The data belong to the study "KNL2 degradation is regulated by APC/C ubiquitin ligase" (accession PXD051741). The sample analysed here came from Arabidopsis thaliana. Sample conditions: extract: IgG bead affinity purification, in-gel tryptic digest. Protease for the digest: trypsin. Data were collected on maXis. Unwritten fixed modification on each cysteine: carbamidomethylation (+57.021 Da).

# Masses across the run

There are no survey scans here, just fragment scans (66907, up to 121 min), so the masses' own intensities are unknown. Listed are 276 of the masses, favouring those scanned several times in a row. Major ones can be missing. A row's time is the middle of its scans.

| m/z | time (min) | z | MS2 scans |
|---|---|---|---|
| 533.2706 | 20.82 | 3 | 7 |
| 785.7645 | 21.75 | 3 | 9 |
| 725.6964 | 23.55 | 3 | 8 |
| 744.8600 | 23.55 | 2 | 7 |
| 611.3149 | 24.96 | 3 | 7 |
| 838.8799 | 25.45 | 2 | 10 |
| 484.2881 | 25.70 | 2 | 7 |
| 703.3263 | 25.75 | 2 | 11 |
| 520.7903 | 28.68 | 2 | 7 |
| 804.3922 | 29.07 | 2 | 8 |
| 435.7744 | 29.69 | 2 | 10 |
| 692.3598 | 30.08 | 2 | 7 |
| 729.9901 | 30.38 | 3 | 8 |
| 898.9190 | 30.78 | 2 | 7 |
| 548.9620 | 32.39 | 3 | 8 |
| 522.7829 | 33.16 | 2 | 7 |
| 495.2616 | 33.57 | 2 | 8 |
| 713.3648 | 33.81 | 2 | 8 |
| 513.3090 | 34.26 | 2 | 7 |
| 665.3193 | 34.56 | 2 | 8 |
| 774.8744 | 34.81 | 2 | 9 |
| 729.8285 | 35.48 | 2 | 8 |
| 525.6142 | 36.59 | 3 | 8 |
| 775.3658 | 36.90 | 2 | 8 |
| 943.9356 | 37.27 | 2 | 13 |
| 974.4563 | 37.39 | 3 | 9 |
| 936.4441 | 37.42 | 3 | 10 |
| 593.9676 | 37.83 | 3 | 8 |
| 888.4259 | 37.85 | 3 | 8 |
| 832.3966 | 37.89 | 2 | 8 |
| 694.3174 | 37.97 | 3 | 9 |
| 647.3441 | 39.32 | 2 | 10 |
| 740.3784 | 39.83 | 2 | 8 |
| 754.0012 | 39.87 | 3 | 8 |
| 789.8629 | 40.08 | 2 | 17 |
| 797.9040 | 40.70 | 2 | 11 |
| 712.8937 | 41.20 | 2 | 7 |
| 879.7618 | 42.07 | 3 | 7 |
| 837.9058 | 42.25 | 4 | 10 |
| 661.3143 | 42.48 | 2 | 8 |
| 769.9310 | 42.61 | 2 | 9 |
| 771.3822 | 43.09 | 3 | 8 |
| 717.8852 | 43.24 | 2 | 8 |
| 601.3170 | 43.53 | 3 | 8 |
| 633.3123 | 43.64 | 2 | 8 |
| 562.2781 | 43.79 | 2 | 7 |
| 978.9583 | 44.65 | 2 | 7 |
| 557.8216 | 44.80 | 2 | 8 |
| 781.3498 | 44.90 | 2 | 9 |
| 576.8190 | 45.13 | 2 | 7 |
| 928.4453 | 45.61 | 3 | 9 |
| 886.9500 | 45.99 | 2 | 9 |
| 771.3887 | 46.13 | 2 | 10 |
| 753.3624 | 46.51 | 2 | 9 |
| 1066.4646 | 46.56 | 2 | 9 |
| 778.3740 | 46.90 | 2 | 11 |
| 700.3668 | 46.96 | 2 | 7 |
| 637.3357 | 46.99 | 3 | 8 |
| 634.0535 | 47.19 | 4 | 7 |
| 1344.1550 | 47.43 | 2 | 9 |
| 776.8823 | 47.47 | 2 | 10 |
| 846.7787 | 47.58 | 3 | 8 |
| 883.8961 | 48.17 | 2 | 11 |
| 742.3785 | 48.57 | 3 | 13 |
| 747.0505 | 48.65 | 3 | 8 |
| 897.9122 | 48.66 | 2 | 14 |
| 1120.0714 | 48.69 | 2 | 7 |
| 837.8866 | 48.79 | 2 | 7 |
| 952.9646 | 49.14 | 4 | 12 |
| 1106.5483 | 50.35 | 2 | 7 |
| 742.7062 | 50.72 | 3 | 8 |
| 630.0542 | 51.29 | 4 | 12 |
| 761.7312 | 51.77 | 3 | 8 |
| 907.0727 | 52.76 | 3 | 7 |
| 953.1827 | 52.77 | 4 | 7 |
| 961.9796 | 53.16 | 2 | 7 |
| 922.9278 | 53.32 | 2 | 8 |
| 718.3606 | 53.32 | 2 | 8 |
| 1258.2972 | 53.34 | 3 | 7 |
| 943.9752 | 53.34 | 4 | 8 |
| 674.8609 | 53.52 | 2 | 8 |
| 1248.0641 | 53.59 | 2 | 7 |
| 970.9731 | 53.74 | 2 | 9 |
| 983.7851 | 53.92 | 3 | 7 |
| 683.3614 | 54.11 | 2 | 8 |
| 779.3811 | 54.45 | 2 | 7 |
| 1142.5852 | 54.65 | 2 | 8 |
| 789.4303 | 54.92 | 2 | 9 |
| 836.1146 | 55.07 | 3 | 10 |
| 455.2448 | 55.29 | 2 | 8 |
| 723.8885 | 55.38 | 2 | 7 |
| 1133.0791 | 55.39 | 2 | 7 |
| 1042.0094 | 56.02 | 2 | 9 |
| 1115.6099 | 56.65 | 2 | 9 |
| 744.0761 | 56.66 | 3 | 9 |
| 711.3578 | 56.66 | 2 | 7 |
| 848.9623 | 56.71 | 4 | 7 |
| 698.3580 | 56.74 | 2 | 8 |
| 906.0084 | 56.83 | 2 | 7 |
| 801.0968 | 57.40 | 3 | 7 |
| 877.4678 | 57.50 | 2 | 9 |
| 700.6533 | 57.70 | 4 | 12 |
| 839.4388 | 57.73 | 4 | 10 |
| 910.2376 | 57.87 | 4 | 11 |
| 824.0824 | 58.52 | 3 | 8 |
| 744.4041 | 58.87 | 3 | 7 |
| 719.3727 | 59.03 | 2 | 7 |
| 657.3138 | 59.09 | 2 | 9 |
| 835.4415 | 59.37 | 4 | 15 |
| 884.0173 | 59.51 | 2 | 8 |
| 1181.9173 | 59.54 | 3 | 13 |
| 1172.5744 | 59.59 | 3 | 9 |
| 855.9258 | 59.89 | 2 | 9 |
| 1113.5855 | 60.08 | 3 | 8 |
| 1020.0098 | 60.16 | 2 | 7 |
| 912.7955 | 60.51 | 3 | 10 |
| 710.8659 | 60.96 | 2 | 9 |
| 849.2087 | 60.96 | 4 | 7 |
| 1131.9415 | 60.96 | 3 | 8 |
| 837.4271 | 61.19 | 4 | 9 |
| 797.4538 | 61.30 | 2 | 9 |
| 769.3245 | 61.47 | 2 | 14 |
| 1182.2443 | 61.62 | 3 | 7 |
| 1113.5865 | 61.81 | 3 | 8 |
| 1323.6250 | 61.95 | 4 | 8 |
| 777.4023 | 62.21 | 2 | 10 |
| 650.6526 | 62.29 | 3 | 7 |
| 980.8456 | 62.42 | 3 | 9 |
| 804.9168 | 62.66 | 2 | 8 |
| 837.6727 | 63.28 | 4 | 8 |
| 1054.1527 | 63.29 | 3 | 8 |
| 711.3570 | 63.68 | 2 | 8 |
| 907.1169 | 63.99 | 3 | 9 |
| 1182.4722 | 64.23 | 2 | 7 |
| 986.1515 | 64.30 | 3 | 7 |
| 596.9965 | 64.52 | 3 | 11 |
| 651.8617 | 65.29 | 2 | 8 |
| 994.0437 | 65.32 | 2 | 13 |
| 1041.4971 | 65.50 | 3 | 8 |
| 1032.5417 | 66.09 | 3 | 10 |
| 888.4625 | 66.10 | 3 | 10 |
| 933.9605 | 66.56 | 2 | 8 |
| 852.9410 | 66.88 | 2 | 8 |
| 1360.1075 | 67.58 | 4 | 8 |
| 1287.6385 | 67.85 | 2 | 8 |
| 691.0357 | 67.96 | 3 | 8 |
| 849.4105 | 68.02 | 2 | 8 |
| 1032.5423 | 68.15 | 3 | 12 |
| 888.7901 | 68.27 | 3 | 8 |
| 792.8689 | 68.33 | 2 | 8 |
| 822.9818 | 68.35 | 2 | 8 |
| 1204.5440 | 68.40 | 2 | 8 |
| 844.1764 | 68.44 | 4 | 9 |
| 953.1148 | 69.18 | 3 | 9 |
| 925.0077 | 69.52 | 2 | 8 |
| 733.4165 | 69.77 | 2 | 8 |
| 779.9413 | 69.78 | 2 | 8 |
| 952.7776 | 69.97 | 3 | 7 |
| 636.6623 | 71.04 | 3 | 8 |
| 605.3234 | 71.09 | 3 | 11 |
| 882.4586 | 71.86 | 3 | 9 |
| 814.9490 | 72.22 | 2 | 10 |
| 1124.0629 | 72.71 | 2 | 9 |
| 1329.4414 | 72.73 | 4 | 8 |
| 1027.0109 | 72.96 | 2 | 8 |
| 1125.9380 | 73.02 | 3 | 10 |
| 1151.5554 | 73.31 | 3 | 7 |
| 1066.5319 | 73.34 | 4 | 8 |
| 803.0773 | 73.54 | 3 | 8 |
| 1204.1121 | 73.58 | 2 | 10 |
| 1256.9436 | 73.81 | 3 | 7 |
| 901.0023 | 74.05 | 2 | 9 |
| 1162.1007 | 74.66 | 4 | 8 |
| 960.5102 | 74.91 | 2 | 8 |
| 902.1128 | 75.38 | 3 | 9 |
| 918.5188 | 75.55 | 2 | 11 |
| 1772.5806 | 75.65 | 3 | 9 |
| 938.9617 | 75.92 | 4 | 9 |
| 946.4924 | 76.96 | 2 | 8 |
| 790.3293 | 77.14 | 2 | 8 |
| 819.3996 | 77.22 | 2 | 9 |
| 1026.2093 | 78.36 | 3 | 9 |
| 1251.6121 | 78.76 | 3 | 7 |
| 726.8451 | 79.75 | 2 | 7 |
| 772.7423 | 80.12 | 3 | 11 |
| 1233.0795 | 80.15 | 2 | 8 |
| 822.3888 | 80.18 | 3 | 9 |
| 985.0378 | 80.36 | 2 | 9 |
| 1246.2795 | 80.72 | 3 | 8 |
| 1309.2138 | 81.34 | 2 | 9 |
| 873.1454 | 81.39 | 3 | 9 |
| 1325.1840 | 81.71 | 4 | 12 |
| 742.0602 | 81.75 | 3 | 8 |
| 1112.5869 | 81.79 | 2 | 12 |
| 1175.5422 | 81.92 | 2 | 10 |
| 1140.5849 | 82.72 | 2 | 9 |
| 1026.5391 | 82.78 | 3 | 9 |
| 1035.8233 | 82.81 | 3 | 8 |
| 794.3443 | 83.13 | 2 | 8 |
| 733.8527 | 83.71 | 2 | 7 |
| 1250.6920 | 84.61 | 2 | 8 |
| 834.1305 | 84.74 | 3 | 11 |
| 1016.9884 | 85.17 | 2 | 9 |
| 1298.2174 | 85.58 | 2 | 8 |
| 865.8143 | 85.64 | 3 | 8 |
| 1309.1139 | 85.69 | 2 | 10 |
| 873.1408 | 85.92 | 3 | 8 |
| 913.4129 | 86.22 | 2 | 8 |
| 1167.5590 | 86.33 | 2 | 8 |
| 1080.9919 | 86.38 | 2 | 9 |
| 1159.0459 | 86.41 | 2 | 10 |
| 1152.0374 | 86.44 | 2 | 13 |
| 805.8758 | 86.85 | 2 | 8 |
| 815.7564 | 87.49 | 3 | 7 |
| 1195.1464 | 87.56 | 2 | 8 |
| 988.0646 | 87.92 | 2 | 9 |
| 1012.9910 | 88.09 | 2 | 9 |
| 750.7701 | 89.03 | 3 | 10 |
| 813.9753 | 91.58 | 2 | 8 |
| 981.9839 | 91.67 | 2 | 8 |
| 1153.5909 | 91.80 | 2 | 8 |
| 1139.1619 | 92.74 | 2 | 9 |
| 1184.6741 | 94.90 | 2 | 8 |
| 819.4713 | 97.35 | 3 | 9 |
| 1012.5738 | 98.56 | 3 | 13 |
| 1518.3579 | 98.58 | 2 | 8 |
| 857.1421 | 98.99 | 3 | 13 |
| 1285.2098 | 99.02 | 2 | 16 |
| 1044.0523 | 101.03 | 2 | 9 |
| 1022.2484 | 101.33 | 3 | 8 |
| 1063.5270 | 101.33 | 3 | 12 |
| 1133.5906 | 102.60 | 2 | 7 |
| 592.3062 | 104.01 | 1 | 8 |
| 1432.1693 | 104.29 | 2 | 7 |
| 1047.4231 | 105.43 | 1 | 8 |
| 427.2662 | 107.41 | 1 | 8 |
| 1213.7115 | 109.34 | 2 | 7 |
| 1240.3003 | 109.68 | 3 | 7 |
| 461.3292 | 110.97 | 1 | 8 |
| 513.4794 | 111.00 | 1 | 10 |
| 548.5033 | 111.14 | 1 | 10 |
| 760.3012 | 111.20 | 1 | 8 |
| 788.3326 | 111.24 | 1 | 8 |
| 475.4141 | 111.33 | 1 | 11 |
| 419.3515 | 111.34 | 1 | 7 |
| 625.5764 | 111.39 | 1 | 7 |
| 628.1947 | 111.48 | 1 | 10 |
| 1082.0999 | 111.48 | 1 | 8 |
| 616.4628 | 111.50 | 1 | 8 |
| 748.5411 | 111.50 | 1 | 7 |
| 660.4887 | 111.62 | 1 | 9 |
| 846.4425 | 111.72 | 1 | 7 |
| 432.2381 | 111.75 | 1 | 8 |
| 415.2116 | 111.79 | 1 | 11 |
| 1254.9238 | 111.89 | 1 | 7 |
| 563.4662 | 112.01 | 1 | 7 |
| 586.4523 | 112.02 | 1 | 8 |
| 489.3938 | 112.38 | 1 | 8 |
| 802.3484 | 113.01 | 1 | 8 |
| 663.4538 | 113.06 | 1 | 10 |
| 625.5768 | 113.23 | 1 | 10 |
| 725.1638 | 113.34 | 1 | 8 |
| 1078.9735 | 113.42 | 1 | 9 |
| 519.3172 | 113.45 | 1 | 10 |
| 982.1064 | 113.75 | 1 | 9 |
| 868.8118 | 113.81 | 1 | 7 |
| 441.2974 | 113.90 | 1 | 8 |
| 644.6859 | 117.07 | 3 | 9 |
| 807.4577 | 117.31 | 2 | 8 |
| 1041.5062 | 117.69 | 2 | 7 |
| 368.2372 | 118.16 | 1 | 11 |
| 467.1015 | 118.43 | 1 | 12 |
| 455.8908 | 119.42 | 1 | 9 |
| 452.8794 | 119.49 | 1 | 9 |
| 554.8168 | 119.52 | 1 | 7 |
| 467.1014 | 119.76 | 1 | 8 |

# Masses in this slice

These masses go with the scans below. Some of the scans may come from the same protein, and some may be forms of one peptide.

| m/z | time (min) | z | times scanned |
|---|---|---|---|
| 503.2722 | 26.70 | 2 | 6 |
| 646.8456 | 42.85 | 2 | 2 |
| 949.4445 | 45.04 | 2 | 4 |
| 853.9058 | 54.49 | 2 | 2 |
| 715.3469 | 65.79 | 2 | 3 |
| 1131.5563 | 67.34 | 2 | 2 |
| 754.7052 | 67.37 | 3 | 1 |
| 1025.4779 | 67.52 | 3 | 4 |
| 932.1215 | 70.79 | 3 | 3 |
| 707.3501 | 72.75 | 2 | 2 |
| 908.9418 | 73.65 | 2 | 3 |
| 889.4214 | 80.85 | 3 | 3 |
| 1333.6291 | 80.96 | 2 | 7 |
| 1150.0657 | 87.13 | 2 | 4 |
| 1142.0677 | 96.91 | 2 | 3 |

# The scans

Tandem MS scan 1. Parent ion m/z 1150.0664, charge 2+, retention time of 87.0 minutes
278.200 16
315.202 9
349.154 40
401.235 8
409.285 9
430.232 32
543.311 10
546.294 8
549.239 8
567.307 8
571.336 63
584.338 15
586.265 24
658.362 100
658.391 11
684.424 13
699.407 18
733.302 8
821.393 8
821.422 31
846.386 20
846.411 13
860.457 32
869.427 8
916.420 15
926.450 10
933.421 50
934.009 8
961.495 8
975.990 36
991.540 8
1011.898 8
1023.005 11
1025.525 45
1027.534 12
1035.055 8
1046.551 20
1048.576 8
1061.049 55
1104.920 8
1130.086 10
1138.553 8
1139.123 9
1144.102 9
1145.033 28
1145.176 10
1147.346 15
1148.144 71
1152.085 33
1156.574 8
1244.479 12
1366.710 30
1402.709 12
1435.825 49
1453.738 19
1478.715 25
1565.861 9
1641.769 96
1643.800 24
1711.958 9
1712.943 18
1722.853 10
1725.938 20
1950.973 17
What each peak is:
y3 +VAC	349.154
y6 +PLV	658.362
y7 +Y	821.422
y12	1366.710
y13 +S	1453.738
b5	586.265
b6 +M[Oxidation]	733.302
b7 +L	846.386
b8 +S	933.421
b13	1478.715
b14 +Y	1641.769
b17 +PLV	1950.973
b8-CH4SO	869.427
internal PFTSL	546.294
ID: EVVEEM[Oxidation]LSPFTSLYPLVVAC
Assignment confidence: 85%
Next best: other [15%]
Source protein: Pentatricopeptide repeat-containing protein At1g26460, mitochondrial (At1g26460, Q9FZD1)

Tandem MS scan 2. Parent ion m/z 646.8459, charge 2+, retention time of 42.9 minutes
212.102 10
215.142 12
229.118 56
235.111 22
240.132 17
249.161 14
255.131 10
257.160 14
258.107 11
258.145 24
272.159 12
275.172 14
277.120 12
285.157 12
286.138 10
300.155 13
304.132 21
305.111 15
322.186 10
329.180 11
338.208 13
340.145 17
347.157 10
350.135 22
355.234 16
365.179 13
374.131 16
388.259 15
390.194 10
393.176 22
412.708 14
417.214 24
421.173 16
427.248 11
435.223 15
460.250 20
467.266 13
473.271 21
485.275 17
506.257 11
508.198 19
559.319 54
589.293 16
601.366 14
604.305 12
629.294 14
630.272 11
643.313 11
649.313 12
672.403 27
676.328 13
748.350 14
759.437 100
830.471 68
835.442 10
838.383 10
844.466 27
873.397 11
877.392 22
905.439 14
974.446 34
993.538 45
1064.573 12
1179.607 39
What each peak is:
y2 +QK	275.172
y3 +L	388.259
y5 +GN	559.319
y6 +L	672.403
y7 +S	759.437
y8 +A	830.471
y9 +Y	993.538
y10 +A	1064.573
y11 +N[Deamidated]	1179.607
b2 +IN[Deamidated]	229.118
b3 +A	300.155
b9	905.439
y2-H2O	257.160
y2-NH3	258.145
y4-NH3	485.275
a3	272.159
internal LGN	285.157
internal ASLG	329.180
internal N[Deamidated]AY	350.135
internal AYAS	393.176
internal N[Deamidated]AYA	421.173
internal YASL	435.223
ID: IN[Deamidated]AYASLGNLQK
Assignment confidence: 99%
Next best: none in contention
Source protein: Pentatricopeptide repeat-containing protein At1g26460, mitochondrial (At1g26460, Q9FZD1)

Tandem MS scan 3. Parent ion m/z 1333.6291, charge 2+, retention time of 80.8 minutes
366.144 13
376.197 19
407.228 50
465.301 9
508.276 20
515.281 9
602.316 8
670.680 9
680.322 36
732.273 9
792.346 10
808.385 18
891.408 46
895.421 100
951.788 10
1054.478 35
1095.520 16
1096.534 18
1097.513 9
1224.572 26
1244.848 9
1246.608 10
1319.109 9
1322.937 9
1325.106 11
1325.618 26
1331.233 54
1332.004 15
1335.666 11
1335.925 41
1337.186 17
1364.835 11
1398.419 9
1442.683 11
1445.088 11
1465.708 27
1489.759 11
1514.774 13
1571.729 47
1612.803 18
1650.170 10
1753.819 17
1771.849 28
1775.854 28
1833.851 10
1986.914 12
What each peak is:
y3 +PYK	407.228
y4 +T	508.276
y6 +GD	680.322
y7 +Q	808.385
y8 +S	895.421
y10 +SL	1095.520
y11 +E	1224.572
y13 +QL	1465.708
y14 +F	1612.803
y15 +Y	1775.854
b7	792.346
b8 +V	891.408
b9 +Y	1054.478
b12 +FQL	1442.683
b13 +E	1571.729
b15 +SL	1771.849
b17 +SQ	1986.914
b15-H2O	1753.819
parent-NH3 2+	1325.106
parent-NH3 2+ M+1	1325.618
ID: GFETLDEVYFQLESLSQGDTPYK
Assignment confidence: 99%
Next best: none in contention
Source protein: Pentatricopeptide repeat-containing protein At1g26460, mitochondrial (At1g26460, Q9FZD1)

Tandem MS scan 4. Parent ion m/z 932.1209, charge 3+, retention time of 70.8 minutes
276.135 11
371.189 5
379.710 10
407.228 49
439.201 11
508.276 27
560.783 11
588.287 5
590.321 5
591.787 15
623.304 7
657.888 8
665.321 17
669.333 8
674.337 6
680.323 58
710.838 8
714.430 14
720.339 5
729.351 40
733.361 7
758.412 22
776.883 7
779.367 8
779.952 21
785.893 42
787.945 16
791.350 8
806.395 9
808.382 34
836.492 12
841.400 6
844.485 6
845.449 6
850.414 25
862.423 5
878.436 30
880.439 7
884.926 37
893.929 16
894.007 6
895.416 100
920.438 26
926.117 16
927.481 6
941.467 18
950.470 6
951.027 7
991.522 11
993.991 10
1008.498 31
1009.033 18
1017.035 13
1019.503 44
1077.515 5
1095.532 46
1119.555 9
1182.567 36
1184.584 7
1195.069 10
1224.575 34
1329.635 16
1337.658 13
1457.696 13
Relative to scan 3, this peptide measures about 128.10 Da heavier. The peaks in common include that scan's y3, y4, y6, y7, y8, y10 and y11. Shifted by that mass: that scan's b7 to 920.438 (b8 here), b8 to 1019.503 (b9 here), b9 to 1182.567 (b10 here).
What each peak is:
y3 +PYK	407.228
y4 +T	508.276
y5 +D	623.304
y6 +G	680.323
y7 +Q	808.382
y8 +S	895.416
y9 +L	1008.498
y10 +S	1095.532
y11 +E	1224.575
y12 +L	1337.658
y12 2+	669.333
y13 2+ +Q	733.361
b8	920.438
b9 +V	1019.503
b10 +Y	1182.567
b10 2+	591.787
b11 +F	1329.635
b11 2+	665.321
b12 +Q	1457.696
b12 2+	729.351
b13 2+ +L	785.893
b14 2+ +E	850.414
b15 2+ +S	893.929
b16 2+ +L	950.470
b17 2+ +S	993.991
y7-NH3	791.350
y10-H2O	1077.515
b12-H2O 2+	720.339
b13-H2O 2+	776.883
b15-H2O 2+	884.926
b16-H2O 2+	941.467
parent-H2O 3+	926.117
internal FQ	276.135
internal QLE	371.189
internal YFQ	439.201
ID: KGFETLDEVYFQLESLSQGDTPYK
Assignment confidence: 99%
Next best: none in contention
Source protein: Pentatricopeptide repeat-containing protein At1g26460, mitochondrial (At1g26460, Q9FZD1)

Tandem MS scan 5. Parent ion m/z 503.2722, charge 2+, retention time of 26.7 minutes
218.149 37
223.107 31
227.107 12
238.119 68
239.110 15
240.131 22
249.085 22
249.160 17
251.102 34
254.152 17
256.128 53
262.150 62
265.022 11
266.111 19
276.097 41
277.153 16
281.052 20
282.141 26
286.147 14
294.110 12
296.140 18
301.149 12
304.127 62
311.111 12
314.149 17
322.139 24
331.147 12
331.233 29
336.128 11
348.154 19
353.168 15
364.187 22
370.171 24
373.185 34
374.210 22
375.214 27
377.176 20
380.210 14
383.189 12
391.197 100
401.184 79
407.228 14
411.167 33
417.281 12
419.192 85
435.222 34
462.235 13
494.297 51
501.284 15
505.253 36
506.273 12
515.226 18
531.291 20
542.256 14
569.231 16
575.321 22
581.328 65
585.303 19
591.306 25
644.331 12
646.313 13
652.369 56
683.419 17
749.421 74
What each peak is:
y2 +AK	218.149
y3 +I	331.233
y4 +Y	494.297
y5 +S	581.328
y6 +A	652.369
y7 +P	749.421
y7 2+	375.214
b3-H2O	239.110
ID: AANPASYIAK
Assignment confidence: 99%
Next best: none in contention
Source protein: Pentatricopeptide repeat-containing protein At1g26460, mitochondrial (At1g26460, Q9FZD1)

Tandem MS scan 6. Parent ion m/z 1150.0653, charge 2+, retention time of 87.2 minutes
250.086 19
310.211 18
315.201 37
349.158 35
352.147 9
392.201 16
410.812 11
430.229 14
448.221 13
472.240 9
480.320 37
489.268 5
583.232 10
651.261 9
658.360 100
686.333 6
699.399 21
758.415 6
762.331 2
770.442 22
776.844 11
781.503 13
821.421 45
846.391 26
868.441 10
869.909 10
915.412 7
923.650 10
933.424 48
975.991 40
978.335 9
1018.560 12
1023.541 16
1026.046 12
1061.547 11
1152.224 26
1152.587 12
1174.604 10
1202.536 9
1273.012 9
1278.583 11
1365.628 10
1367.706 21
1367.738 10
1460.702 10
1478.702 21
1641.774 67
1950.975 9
The same precursor as scan 1 and at about the same time. Recurring here: scan 1's b7, b8, b13, b14, b17, y3, y6 and y7.
What each peak is:
y2 +AC	250.086
y3 +V	349.158
y4 +V	448.221
y6 +PL	658.360
y7 +Y	821.421
b7	846.391
b8 +S	933.424
b11 +PFT	1278.583
b12 +S	1365.628
b13 +L	1478.702
b14 +Y	1641.774
b17 +PLV	1950.975
b8-H2O	915.412
b13-H2O	1460.702
internal PLV	310.211
internal PLVVA	480.320
ID: EVVEEM[Oxidation]LSPFTSLYPLVVAC
Assignment confidence: 90%
Next best: none in contention
Source protein: Pentatricopeptide repeat-containing protein At1g26460, mitochondrial (At1g26460, Q9FZD1)

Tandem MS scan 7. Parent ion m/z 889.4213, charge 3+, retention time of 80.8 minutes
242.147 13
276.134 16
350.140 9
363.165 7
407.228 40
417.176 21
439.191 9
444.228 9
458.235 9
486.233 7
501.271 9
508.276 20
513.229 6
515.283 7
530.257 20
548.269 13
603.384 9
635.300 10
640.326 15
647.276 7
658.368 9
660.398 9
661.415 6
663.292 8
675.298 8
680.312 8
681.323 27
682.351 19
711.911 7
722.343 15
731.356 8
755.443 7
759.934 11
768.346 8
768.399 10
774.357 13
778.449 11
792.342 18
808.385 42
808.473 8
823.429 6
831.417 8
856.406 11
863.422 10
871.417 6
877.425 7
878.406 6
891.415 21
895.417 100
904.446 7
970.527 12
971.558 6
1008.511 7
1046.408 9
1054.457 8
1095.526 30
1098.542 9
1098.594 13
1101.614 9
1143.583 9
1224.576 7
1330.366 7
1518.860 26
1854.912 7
Same neutral mass as scan 3, at another charge and at about the same time. Recurring here: scan 3's b9, y3, y4, y6, y7, y8, y10 and y11.
What each peak is:
y3 +PYK	407.228
y4 +T	508.276
y6 +GD	680.312
y7 +Q	808.385
y8 +S	895.417
y9 +L	1008.511
y10 +S	1095.526
y11 +E	1224.576
b5	548.269
b6 +D	663.292
b7 +E	792.342
b8 +V	891.415
b9 +Y	1054.457
y8-NH3	878.406
b4-H2O	417.176
b5-H2O	530.257
a6	635.300
internal QL	242.147
internal FQ	276.134
ID: GFETLDEVYFQLESLSQGDTPYK
Assignment confidence: 99%
Next best: none in contention
Source protein: Pentatricopeptide repeat-containing protein At1g26460, mitochondrial (At1g26460, Q9FZD1)

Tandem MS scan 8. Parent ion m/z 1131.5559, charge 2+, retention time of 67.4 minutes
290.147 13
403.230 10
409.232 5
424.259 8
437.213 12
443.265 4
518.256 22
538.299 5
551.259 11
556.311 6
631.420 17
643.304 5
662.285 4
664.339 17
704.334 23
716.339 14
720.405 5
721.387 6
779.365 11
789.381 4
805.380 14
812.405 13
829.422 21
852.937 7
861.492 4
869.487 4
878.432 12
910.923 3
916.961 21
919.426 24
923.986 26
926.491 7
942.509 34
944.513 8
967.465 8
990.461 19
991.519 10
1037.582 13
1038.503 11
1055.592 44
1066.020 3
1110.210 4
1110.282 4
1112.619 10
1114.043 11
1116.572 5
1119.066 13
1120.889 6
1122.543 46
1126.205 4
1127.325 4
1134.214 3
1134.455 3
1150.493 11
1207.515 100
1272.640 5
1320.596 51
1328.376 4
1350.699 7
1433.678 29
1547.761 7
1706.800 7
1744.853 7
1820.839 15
What each peak is:
y2 +DR	290.147
y3 +L	403.230
y4 +D	518.256
y5 +W	704.334
y6 +T	805.380
y7 +N	919.426
y8 +A	990.461
y9 +C	1150.493
y10 +G	1207.515
y11 +L	1320.596
y12 +I	1433.678
y14 +CI	1706.800
y15 +N	1820.839
y15 2+	910.923
y16 2+ +L	967.465
y18 2+ +AA	1038.503
b6	556.311
b7 +C	716.339
b8 +I	829.422
b9 +I	942.509
b10 +L	1055.592
b11 +G	1112.619
b12 +C	1272.640
b16	1744.853
b5-H2O	424.259
b6-H2O	538.299
b10-H2O	1037.582
parent-H2O 2+	1122.543
ID: SVAALNCIILGCANTWDLDR
Assignment confidence: 99%
Next best: none in contention
Source protein: Pentatricopeptide repeat-containing protein At1g26460, mitochondrial (At1g26460, Q9FZD1)

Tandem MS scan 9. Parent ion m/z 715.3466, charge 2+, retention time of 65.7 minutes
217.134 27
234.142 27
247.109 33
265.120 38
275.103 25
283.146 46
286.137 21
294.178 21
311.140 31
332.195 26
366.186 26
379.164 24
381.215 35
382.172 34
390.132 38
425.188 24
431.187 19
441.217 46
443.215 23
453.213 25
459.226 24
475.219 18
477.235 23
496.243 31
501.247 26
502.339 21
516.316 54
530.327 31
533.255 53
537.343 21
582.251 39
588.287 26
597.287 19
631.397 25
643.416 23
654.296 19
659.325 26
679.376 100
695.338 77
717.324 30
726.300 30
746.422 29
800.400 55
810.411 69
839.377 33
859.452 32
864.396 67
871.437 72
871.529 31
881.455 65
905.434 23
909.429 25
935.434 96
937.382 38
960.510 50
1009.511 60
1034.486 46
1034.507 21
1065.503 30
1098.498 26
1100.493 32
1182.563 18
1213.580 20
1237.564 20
What each peak is:
y2 +FK	294.178
y3 +M[Oxidation]	441.217
y4 +F	588.287
y5 +E	717.324
y6 +F	864.396
y7 +A	935.434
y8 +Y	1098.498
b3 +LAF	332.195
y6-CH4SO	800.400
y7-CH4SO	871.437
ID: LAFYAFEFM[Oxidation]FK
Assignment confidence: 90%
Next best: none in contention
Source protein: Pentatricopeptide repeat-containing protein At1g26460, mitochondrial (At1g26460, Q9FZD1)

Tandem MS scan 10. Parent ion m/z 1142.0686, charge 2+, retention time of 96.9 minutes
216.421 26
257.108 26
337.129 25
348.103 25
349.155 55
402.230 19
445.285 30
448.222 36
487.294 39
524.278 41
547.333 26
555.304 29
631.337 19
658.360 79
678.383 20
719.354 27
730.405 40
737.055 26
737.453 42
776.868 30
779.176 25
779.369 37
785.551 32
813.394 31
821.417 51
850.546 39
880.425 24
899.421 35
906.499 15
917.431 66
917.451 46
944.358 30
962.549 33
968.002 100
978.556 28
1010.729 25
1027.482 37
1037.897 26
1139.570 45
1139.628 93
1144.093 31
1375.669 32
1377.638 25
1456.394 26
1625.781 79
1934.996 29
Relative to scan 6, the neutral mass is about 15.99 Da lighter. Recurring here: scan 6's y3, y4, y6 and y7. Moved by the same mass: scan 6's b8 to 917.431, b14 to 1625.781, b17 to 1934.996.
What each peak is:
y3 +VAC	349.155
y4 +V	448.222
y6 +PL	658.360
y7 +Y	821.417
b8	917.431
b14	1625.781
b17 +PLV	1934.996
b8-H2O	899.421
internal LYPL	487.294
ID: EVVEEMLSPFTSLYPLVVAC
Assignment confidence: 85%
Next best: other [15%]
Source protein: Pentatricopeptide repeat-containing protein At1g26460, mitochondrial (At1g26460, Q9FZD1)

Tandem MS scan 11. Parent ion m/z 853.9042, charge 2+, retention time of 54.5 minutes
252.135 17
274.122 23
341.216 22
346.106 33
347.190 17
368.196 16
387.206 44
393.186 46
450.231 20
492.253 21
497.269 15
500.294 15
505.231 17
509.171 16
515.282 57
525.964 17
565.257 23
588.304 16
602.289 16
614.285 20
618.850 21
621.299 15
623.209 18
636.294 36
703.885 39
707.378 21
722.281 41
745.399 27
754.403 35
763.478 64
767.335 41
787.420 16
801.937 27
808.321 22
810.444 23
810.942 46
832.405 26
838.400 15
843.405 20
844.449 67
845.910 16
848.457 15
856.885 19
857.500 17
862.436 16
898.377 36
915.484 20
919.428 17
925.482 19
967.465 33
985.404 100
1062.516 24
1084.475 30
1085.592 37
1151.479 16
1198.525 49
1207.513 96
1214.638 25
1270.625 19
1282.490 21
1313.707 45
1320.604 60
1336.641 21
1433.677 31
Against scan 8, this peptide measures about 555.30 Da lighter. Shared peaks include that scan's y7, y10, y11 and y12. Shifted by that mass: that scan's b8 to 274.122 (b2 here), b9 to 387.206 (b3 here), b10 to 500.294 (b4 here).
What each peak is:
y7	919.428
y10 +GCA	1207.513
y11 +L	1320.604
y12 +I	1433.677
b2 +CI	274.122
b3 +I	387.206
b4 +L	500.294
ID: CIILGCANTWDLDR
Assignment confidence: 65%
Next best: other [35%]
Source protein: Pentatricopeptide repeat-containing protein At1g26460, mitochondrial (At1g26460, Q9FZD1), if the peptide is right

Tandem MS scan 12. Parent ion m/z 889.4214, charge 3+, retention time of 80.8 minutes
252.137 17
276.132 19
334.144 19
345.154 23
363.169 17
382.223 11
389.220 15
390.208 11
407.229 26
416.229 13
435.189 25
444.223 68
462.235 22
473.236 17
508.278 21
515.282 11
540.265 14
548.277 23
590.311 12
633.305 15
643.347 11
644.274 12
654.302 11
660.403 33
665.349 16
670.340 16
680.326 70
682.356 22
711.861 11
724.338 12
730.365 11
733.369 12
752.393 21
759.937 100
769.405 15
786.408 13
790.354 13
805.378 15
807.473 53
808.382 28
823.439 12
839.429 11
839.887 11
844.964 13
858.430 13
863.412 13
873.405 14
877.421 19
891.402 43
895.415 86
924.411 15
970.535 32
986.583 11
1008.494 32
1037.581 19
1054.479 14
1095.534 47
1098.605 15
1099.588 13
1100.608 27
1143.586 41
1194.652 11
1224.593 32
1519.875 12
The same precursor as scan 7 and at about the same time. The peaks in common include scan 7's y3, y4, y6, y7, y8, y9, y10 and y11.
What each peak is:
y3 +PYK	407.229
y4 +T	508.278
y6 +GD	680.326
y7 +Q	808.382
y8 +S	895.415
y9 +L	1008.494
y10 +S	1095.534
y11 +E	1224.593
y13 2+ +QL	733.369
b3 +GFE	334.144
b4 +T	435.189
b5 +L	548.277
b8 +DEV	891.402
b9 +Y	1054.479
y3-H2O	389.220
y3-NH3	390.208
y8-H2O	877.421
b8-H2O	873.405
a8	863.412
ID: GFETLDEVYFQLESLSQGDTPYK
Assignment confidence: 99%
Next best: none in contention
Source protein: Pentatricopeptide repeat-containing protein At1g26460, mitochondrial (At1g26460, Q9FZD1)

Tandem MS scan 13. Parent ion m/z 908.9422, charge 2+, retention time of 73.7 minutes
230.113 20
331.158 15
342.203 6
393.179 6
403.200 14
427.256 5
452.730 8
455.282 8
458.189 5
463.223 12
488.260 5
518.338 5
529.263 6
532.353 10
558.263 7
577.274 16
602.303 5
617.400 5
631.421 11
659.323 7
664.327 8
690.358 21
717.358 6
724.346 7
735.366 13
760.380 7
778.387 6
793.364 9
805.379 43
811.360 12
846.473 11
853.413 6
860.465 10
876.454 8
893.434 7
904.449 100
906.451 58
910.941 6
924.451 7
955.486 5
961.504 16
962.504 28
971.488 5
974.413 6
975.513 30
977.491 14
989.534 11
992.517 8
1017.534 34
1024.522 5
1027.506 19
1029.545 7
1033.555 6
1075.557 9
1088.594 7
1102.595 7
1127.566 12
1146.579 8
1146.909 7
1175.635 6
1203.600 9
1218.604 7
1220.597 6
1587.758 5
What each peak is:
y2 +PN	230.113
y3 +T	331.158
y7	735.366
y9 +SA	893.434
b7	811.360
b8 +I	924.451
b15	1587.758
y7-H2O	717.358
ID: AYQTFEAISASFGLTPN
Assignment confidence: 65%
Next best: other [35%]
Source protein: Pentatricopeptide repeat-containing protein At1g26460, mitochondrial (At1g26460, Q9FZD1), if the peptide is right

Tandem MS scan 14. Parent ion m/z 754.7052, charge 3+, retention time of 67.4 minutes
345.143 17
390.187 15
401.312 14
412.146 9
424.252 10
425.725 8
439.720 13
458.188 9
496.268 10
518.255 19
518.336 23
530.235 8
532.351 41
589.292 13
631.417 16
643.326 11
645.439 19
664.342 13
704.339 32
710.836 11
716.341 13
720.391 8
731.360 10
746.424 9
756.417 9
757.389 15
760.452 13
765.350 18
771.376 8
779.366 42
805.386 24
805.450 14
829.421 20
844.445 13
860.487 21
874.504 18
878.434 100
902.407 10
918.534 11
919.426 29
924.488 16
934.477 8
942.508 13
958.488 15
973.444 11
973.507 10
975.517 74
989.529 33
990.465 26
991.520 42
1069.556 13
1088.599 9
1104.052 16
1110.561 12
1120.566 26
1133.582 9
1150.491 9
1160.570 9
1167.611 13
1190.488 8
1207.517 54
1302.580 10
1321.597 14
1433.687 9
The same neutral mass as scan 8, in a different charge state and at about the same time. Shared peaks include scan 8's y4, y5, y6, y7, y8, y9, y10 and y12.
What each peak is:
y4	518.255
y5 +W	704.339
y6 +T	805.386
y7 +N	919.426
y8 +A	990.465
y9 +C	1150.491
y10 +G	1207.517
y12 +IL	1433.687
b7	716.341
b8 +I	829.421
b9 +I	942.508
y7-NH3	902.407
y8-NH3	973.444
y10-NH3	1190.488
y11-H2O	1302.580
b5-H2O	424.252
b9-H2O	924.488
ID: SVAALNCIILGCANTWDLDR
Assignment confidence: 99%
Next best: none in contention
Source protein: Pentatricopeptide repeat-containing protein At1g26460, mitochondrial (At1g26460, Q9FZD1)

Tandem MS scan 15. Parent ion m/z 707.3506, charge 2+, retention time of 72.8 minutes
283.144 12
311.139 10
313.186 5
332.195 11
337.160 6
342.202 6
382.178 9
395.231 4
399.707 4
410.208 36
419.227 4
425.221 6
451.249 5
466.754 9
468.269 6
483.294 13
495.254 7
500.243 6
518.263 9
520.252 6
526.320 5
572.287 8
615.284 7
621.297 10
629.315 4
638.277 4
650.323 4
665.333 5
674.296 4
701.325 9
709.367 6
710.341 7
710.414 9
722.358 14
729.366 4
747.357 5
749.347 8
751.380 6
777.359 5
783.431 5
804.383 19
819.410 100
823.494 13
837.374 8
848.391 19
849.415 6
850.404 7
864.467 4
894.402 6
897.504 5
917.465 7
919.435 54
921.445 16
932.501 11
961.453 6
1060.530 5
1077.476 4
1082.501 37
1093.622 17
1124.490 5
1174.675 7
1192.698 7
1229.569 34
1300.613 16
Against scan 9, the neutral mass is about 15.99 Da lighter. Recurring here: scan 9's b3. Shifted by that mass: scan 9's y3 to 425.221, y4 to 572.287, y5 to 701.325, y6 to 848.391, y7 to 919.435.
What each peak is:
y3 +MFK	425.221
y4 +F	572.287
y5 +E	701.325
y6 +F	848.391
y7 +A	919.435
y8 +Y	1082.501
y9 +F	1229.569
y9 2+	615.284
y10 +A	1300.613
b3 +LAF	332.195
b4 +Y	495.254
ID: LAFYAFEFMFK
Assignment confidence: 99%
Next best: none in contention
Source protein: Pentatricopeptide repeat-containing protein At1g26460, mitochondrial (At1g26460, Q9FZD1)
Probably co-isolated: AVEILEQLVETGSETMDVR, 3+, precursor 707.02. Ions: y4 520.252, b5 526.320, y5 621.297, y7 837.374, y10 1124.490

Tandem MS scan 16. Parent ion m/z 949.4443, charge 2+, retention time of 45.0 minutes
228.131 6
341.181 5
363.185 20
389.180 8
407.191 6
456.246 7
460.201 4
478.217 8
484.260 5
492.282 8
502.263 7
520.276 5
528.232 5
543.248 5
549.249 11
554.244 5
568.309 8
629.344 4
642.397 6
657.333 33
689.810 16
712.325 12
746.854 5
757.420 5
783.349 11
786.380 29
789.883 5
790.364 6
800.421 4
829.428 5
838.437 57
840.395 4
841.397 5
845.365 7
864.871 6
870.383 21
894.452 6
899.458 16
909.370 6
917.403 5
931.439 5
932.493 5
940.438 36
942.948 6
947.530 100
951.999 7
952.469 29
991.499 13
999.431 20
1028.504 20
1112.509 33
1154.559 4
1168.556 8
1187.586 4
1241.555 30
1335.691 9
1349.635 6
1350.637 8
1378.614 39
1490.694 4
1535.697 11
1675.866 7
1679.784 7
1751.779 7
What each peak is:
y3 +SEK	363.185
y4 +D	478.217
y5 +A	549.249
y6 +Y	712.325
y7 +A	783.349
y8 +S	870.383
y9 +E	999.431
y10 +L	1112.509
y11 +E	1241.555
y12 +H	1378.614
y12 2+	689.810
y15 +TSL	1679.784
y15 2+	840.395
b4	407.191
b5 +L	520.276
b6 +H	657.333
b7 +E	786.380
b8 +L	899.458
b9 +E	1028.504
b12 +SAY	1349.635
b14 +AD	1535.697
b16 +SE	1751.779
y4-H2O	460.201
b4-H2O	389.180
b5-H2O	502.263
b11-H2O	1168.556
a5	492.282
a6	629.344
parent-H2O 2+	940.438
b12 M+1	1350.637
ID: AFTSLHELESAYADSEK
Assignment confidence: 99%
Next best: none in contention
Source protein: Pentatricopeptide repeat-containing protein At1g26460, mitochondrial (At1g26460, Q9FZD1)

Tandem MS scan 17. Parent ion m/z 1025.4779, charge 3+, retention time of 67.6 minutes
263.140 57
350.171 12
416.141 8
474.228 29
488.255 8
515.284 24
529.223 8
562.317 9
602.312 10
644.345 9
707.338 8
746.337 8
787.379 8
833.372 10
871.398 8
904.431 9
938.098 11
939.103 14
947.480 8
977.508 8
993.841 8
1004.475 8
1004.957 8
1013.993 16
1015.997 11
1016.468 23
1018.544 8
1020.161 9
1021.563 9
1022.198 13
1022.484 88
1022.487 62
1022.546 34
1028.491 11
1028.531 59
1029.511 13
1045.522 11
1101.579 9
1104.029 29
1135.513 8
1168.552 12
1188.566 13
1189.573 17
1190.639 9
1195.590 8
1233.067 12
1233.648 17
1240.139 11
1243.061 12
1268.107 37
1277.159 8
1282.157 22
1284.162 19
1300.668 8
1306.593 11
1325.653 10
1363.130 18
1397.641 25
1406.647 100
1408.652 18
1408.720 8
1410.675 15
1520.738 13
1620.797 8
What each peak is:
y2 +PF	263.140
y3 +S	350.171
b9	1028.491
b18 2+	1004.957
b20 2+ +VV	1104.029
b21 2+ +E	1168.552
b22 2+ +E	1233.067
b23 2+ +M[Oxidation]	1306.593
b24 2+ +L	1363.130
b25 2+ +S	1406.647
b25-H2O 2+	1397.641
ID: AFTSLHELESAYADSEKEVVEEM[Oxidation]LSPF
Assignment confidence: 90%
Next best: none in contention
Source protein: Pentatricopeptide repeat-containing protein At1g26460, mitochondrial (At1g26460, Q9FZD1)

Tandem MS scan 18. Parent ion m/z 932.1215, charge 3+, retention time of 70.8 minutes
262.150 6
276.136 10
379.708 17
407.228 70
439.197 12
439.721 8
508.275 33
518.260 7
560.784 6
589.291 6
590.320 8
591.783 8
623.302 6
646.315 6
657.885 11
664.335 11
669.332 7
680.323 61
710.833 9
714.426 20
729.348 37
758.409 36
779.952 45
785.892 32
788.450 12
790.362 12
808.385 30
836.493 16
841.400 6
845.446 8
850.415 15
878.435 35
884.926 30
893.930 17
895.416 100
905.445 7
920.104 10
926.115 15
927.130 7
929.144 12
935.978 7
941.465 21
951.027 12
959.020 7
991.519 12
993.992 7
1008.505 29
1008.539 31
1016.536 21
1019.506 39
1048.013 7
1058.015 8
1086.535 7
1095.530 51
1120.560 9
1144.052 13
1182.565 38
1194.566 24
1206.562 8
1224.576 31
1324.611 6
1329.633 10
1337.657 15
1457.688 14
The same precursor as scan 4 and at about the same time. Shared peaks include that scan's y6, y7, y8, y9, y10, y11, y12 and y12 2+.
What each peak is:
y3 +PYK	407.228
y4 +T	508.275
y5 +D	623.302
y6 +G	680.323
y7 +Q	808.385
y8 +S	895.416
y9 +L	1008.505
y10 +S	1095.530
y11 +E	1224.576
y12 +L	1337.657
y12 2+	669.332
b9	1019.506
b10 +Y	1182.565
b10 2+	591.783
b11 +F	1329.633
b12 +Q	1457.688
b12 2+	729.348
b13 2+ +L	785.892
b14 2+ +E	850.415
b15 2+ +S	893.930
b17 2+ +LS	993.992
b18 2+ +Q	1058.015
b19 2+ +G	1086.535
b20 2+ +D	1144.052
b21 2+ +T	1194.566
b23 2+ +PY	1324.611
y7-H2O	790.362
y11-H2O	1206.562
b14-H2O 2+	841.400
b15-H2O 2+	884.926
b16-H2O 2+	941.465
parent-H2O 3+	926.115
internal FQ	276.136
internal YFQ	439.197
internal FQLE	518.260
ID: KGFETLDEVYFQLESLSQGDTPYK
Assignment confidence: 99%
Next best: none in contention
Source protein: Pentatricopeptide repeat-containing protein At1g26460, mitochondrial (At1g26460, Q9FZD1)

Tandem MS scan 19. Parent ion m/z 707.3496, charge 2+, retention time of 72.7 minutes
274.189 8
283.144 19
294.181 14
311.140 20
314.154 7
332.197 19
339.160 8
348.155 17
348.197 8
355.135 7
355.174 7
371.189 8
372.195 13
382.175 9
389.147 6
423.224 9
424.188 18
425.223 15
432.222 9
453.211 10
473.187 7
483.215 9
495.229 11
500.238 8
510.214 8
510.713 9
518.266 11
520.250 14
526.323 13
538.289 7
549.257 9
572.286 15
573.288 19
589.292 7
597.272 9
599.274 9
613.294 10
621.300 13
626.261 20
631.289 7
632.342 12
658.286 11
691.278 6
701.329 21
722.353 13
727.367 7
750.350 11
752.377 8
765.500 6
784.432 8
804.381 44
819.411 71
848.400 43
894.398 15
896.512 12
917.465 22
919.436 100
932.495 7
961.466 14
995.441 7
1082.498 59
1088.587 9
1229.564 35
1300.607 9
Same precursor as scan 15 and at about the same time. The peaks in common include that scan's y3, y4, y5, y6, y7, y8, y9 and y10.
What each peak is:
y2 +FK	294.181
y3 +M	425.223
y4 +F	572.286
y5 +E	701.329
y6 +F	848.400
y7 +A	919.436
y8 +Y	1082.498
y9 +F	1229.564
y10 +A	1300.607
b3 +LAF	332.197
internal AFE	348.155
internal AFY	382.175
internal FEF	424.188
internal AFYA	453.211
ID: LAFYAFEFMFK
Assignment confidence: 99%
Next best: none in contention
Source protein: Pentatricopeptide repeat-containing protein At1g26460, mitochondrial (At1g26460, Q9FZD1)
Probably co-isolated: AVEILEQLVETGSETMDVR, 3+, precursor 707.02. Ions: y2 274.189, y4 520.250, b5 526.323, y5 621.300, y8 894.398, b8 896.512, y9 995.441

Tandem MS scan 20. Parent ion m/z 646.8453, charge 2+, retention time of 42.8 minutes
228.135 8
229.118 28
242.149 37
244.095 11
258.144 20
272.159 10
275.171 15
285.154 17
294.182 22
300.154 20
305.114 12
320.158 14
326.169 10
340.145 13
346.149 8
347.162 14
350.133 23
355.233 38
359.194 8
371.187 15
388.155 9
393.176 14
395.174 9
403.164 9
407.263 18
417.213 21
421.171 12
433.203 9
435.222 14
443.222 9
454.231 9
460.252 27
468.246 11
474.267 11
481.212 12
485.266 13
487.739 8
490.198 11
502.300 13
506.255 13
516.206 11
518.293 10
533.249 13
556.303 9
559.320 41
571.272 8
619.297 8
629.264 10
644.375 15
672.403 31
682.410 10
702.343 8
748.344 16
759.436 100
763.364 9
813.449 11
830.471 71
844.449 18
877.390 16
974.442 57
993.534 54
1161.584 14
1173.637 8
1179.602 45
The same precursor as scan 2 and at about the same time. Shared peaks include scan 2's b3, y2, y5, y6, y7, y8, y9 and y11.
What each peak is:
y2 +QK	275.171
y4 +NL	502.300
y5 +G	559.320
y6 +L	672.403
y7 +S	759.436
y8 +A	830.471
y9 +Y	993.534
y11 +N[Deamidated]A	1179.602
b2 +IN[Deamidated]	229.118
b3 +A	300.154
y2-NH3	258.144
y4-NH3	485.266
y8-NH3	813.449
y11-H2O	1161.584
a3	272.159
internal NL	228.135
internal LQ	242.149
internal LGN	285.154
internal N[Deamidated]AY	350.133
internal AYAS	393.176
internal N[Deamidated]AYA	421.171
internal YASL	435.222
ID: IN[Deamidated]AYASLGNLQK
Assignment confidence: 99%
Next best: none in contention
Source protein: Pentatricopeptide repeat-containing protein At1g26460, mitochondrial (At1g26460, Q9FZD1)

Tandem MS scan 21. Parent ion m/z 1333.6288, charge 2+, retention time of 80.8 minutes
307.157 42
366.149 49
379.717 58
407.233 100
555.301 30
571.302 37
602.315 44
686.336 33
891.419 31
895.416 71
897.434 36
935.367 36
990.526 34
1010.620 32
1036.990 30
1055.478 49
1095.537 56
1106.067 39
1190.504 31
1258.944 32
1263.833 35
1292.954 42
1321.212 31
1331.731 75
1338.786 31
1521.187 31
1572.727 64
The same precursor as scan 3 and at about the same time. The peaks in common include that scan's b8, y3, y8 and y10.
What each peak is:
y3 +PYK	407.233
y8	895.416
y10 +SL	1095.537
b8	891.419
ID: GFETLDEVYFQLESLSQGDTPYK
Assignment confidence: 60%
Next best: other [40%]
Source protein: Pentatricopeptide repeat-containing protein At1g26460, mitochondrial (At1g26460, Q9FZD1), if the peptide is right

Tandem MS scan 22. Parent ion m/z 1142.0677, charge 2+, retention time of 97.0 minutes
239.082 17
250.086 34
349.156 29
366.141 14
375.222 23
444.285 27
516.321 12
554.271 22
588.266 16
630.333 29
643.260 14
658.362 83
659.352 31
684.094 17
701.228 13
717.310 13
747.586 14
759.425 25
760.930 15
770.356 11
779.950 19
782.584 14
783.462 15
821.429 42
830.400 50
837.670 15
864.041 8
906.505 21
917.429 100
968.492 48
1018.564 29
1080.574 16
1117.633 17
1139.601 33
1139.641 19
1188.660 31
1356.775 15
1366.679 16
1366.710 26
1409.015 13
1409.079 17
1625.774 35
Same precursor as scan 10 and at about the same time. The peaks in common include scan 10's b8, b14, y3, y6 and y7.
What each peak is:
y2 +AC	250.086
y3 +V	349.156
y6 +PLV	658.362
y7 +Y	821.429
y12	1366.710
b6	717.310
b7 +L	830.400
b8 +S	917.429
b14	1625.774
ID: EVVEEMLSPFTSLYPLVVAC
Assignment confidence: 90%
Next best: none in contention
Source protein: Pentatricopeptide repeat-containing protein At1g26460, mitochondrial (At1g26460, Q9FZD1)

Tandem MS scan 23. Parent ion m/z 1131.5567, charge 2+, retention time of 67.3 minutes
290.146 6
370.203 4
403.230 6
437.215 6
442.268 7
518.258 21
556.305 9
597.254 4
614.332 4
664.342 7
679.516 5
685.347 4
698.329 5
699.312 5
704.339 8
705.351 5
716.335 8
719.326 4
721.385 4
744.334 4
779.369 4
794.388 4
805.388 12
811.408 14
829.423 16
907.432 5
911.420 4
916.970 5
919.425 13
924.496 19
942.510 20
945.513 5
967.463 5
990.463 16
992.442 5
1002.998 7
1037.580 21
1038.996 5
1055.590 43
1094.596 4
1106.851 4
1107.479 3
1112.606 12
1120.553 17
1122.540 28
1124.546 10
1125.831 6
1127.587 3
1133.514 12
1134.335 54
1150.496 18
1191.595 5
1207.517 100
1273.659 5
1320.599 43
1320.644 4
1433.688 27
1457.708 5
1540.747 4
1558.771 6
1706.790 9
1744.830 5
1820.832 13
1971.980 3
The same precursor as scan 8 and at about the same time. Shared peaks include scan 8's y8, y9, y10, y11, y12, y14, y15 and y16 2+.
What each peak is:
y2 +DR	290.146
y3 +L	403.230
y4 +D	518.258
y5 +W	704.339
y6 +T	805.388
y7 +N	919.425
y8 +A	990.463
y9 +C	1150.496
y10 +G	1207.517
y11 +L	1320.599
y12 +I	1433.688
y14 +CI	1706.790
y15 +N	1820.832
y16 2+ +L	967.463
y17 2+ +A	1002.998
b5	442.268
b6 +N	556.305
b7 +C	716.335
b8 +I	829.423
b9 +I	942.510
b10 +L	1055.590
b11 +G	1112.606
b14 +CAN	1457.708
b15 +T	1558.771
b16 +W	1744.830
b7-H2O	698.329
b7-NH3	699.312
b8-H2O	811.408
b9-H2O	924.496
b10-H2O	1037.580
b11-H2O	1094.596
b15-H2O	1540.747
parent-H2O 2+	1122.540
ID: SVAALNCIILGCANTWDLDR
Assignment confidence: 99%
Next best: none in contention
Source protein: Pentatricopeptide repeat-containing protein At1g26460, mitochondrial (At1g26460, Q9FZD1)

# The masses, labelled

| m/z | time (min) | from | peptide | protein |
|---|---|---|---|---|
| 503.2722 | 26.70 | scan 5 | AANPASYIAK | At1g26460 |
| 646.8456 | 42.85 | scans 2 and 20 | IN[Deamidated]AYASLGNLQK | At1g26460 |
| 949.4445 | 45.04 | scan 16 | AFTSLHELESAYADSEK | At1g26460 |
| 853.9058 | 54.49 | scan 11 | CIILGCANTWDLDR (uncertain) | At1g26460, if the peptide is right |
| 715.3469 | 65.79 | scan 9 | LAFYAFEFM[Oxidation]FK | At1g26460 |
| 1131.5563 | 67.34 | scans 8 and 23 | SVAALNCIILGCANTWDLDR | At1g26460 |
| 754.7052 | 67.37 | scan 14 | SVAALNCIILGCANTWDLDR | At1g26460 |
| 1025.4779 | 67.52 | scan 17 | AFTSLHELESAYADSEKEVVEEM[Oxidation]LSPF | At1g26460 |
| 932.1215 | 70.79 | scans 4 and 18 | KGFETLDEVYFQLESLSQGDTPYK | At1g26460 |
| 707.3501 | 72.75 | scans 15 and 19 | LAFYAFEFMFK | At1g26460 |
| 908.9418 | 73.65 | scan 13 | AYQTFEAISASFGLTPN (uncertain) | At1g26460, if the peptide is right |
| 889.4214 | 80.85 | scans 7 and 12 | GFETLDEVYFQLESLSQGDTPYK | At1g26460 |
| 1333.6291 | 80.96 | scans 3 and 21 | GFETLDEVYFQLESLSQGDTPYK | At1g26460 |
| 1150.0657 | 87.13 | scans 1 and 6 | EVVEEM[Oxidation]LSPFTSLYPLVVAC | At1g26460 |
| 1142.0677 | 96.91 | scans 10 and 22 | EVVEEMLSPFTSLYPLVVAC | At1g26460 |

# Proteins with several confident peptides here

- Scans 1, 2, 3, 4, 5, 6, 7, 8, 9, 10, 12, 14, 15, 16, 17, 18, 19, 20, 22 and 23: 9 peptides of Pentatricopeptide repeat-containing protein At1g26460, mitochondrial (At1g26460, Q9FZD1). These scans cover residues 320-330, 383-441 and 444-487 of its 630 residues. Scans 11, 13 and 21 may belong here too.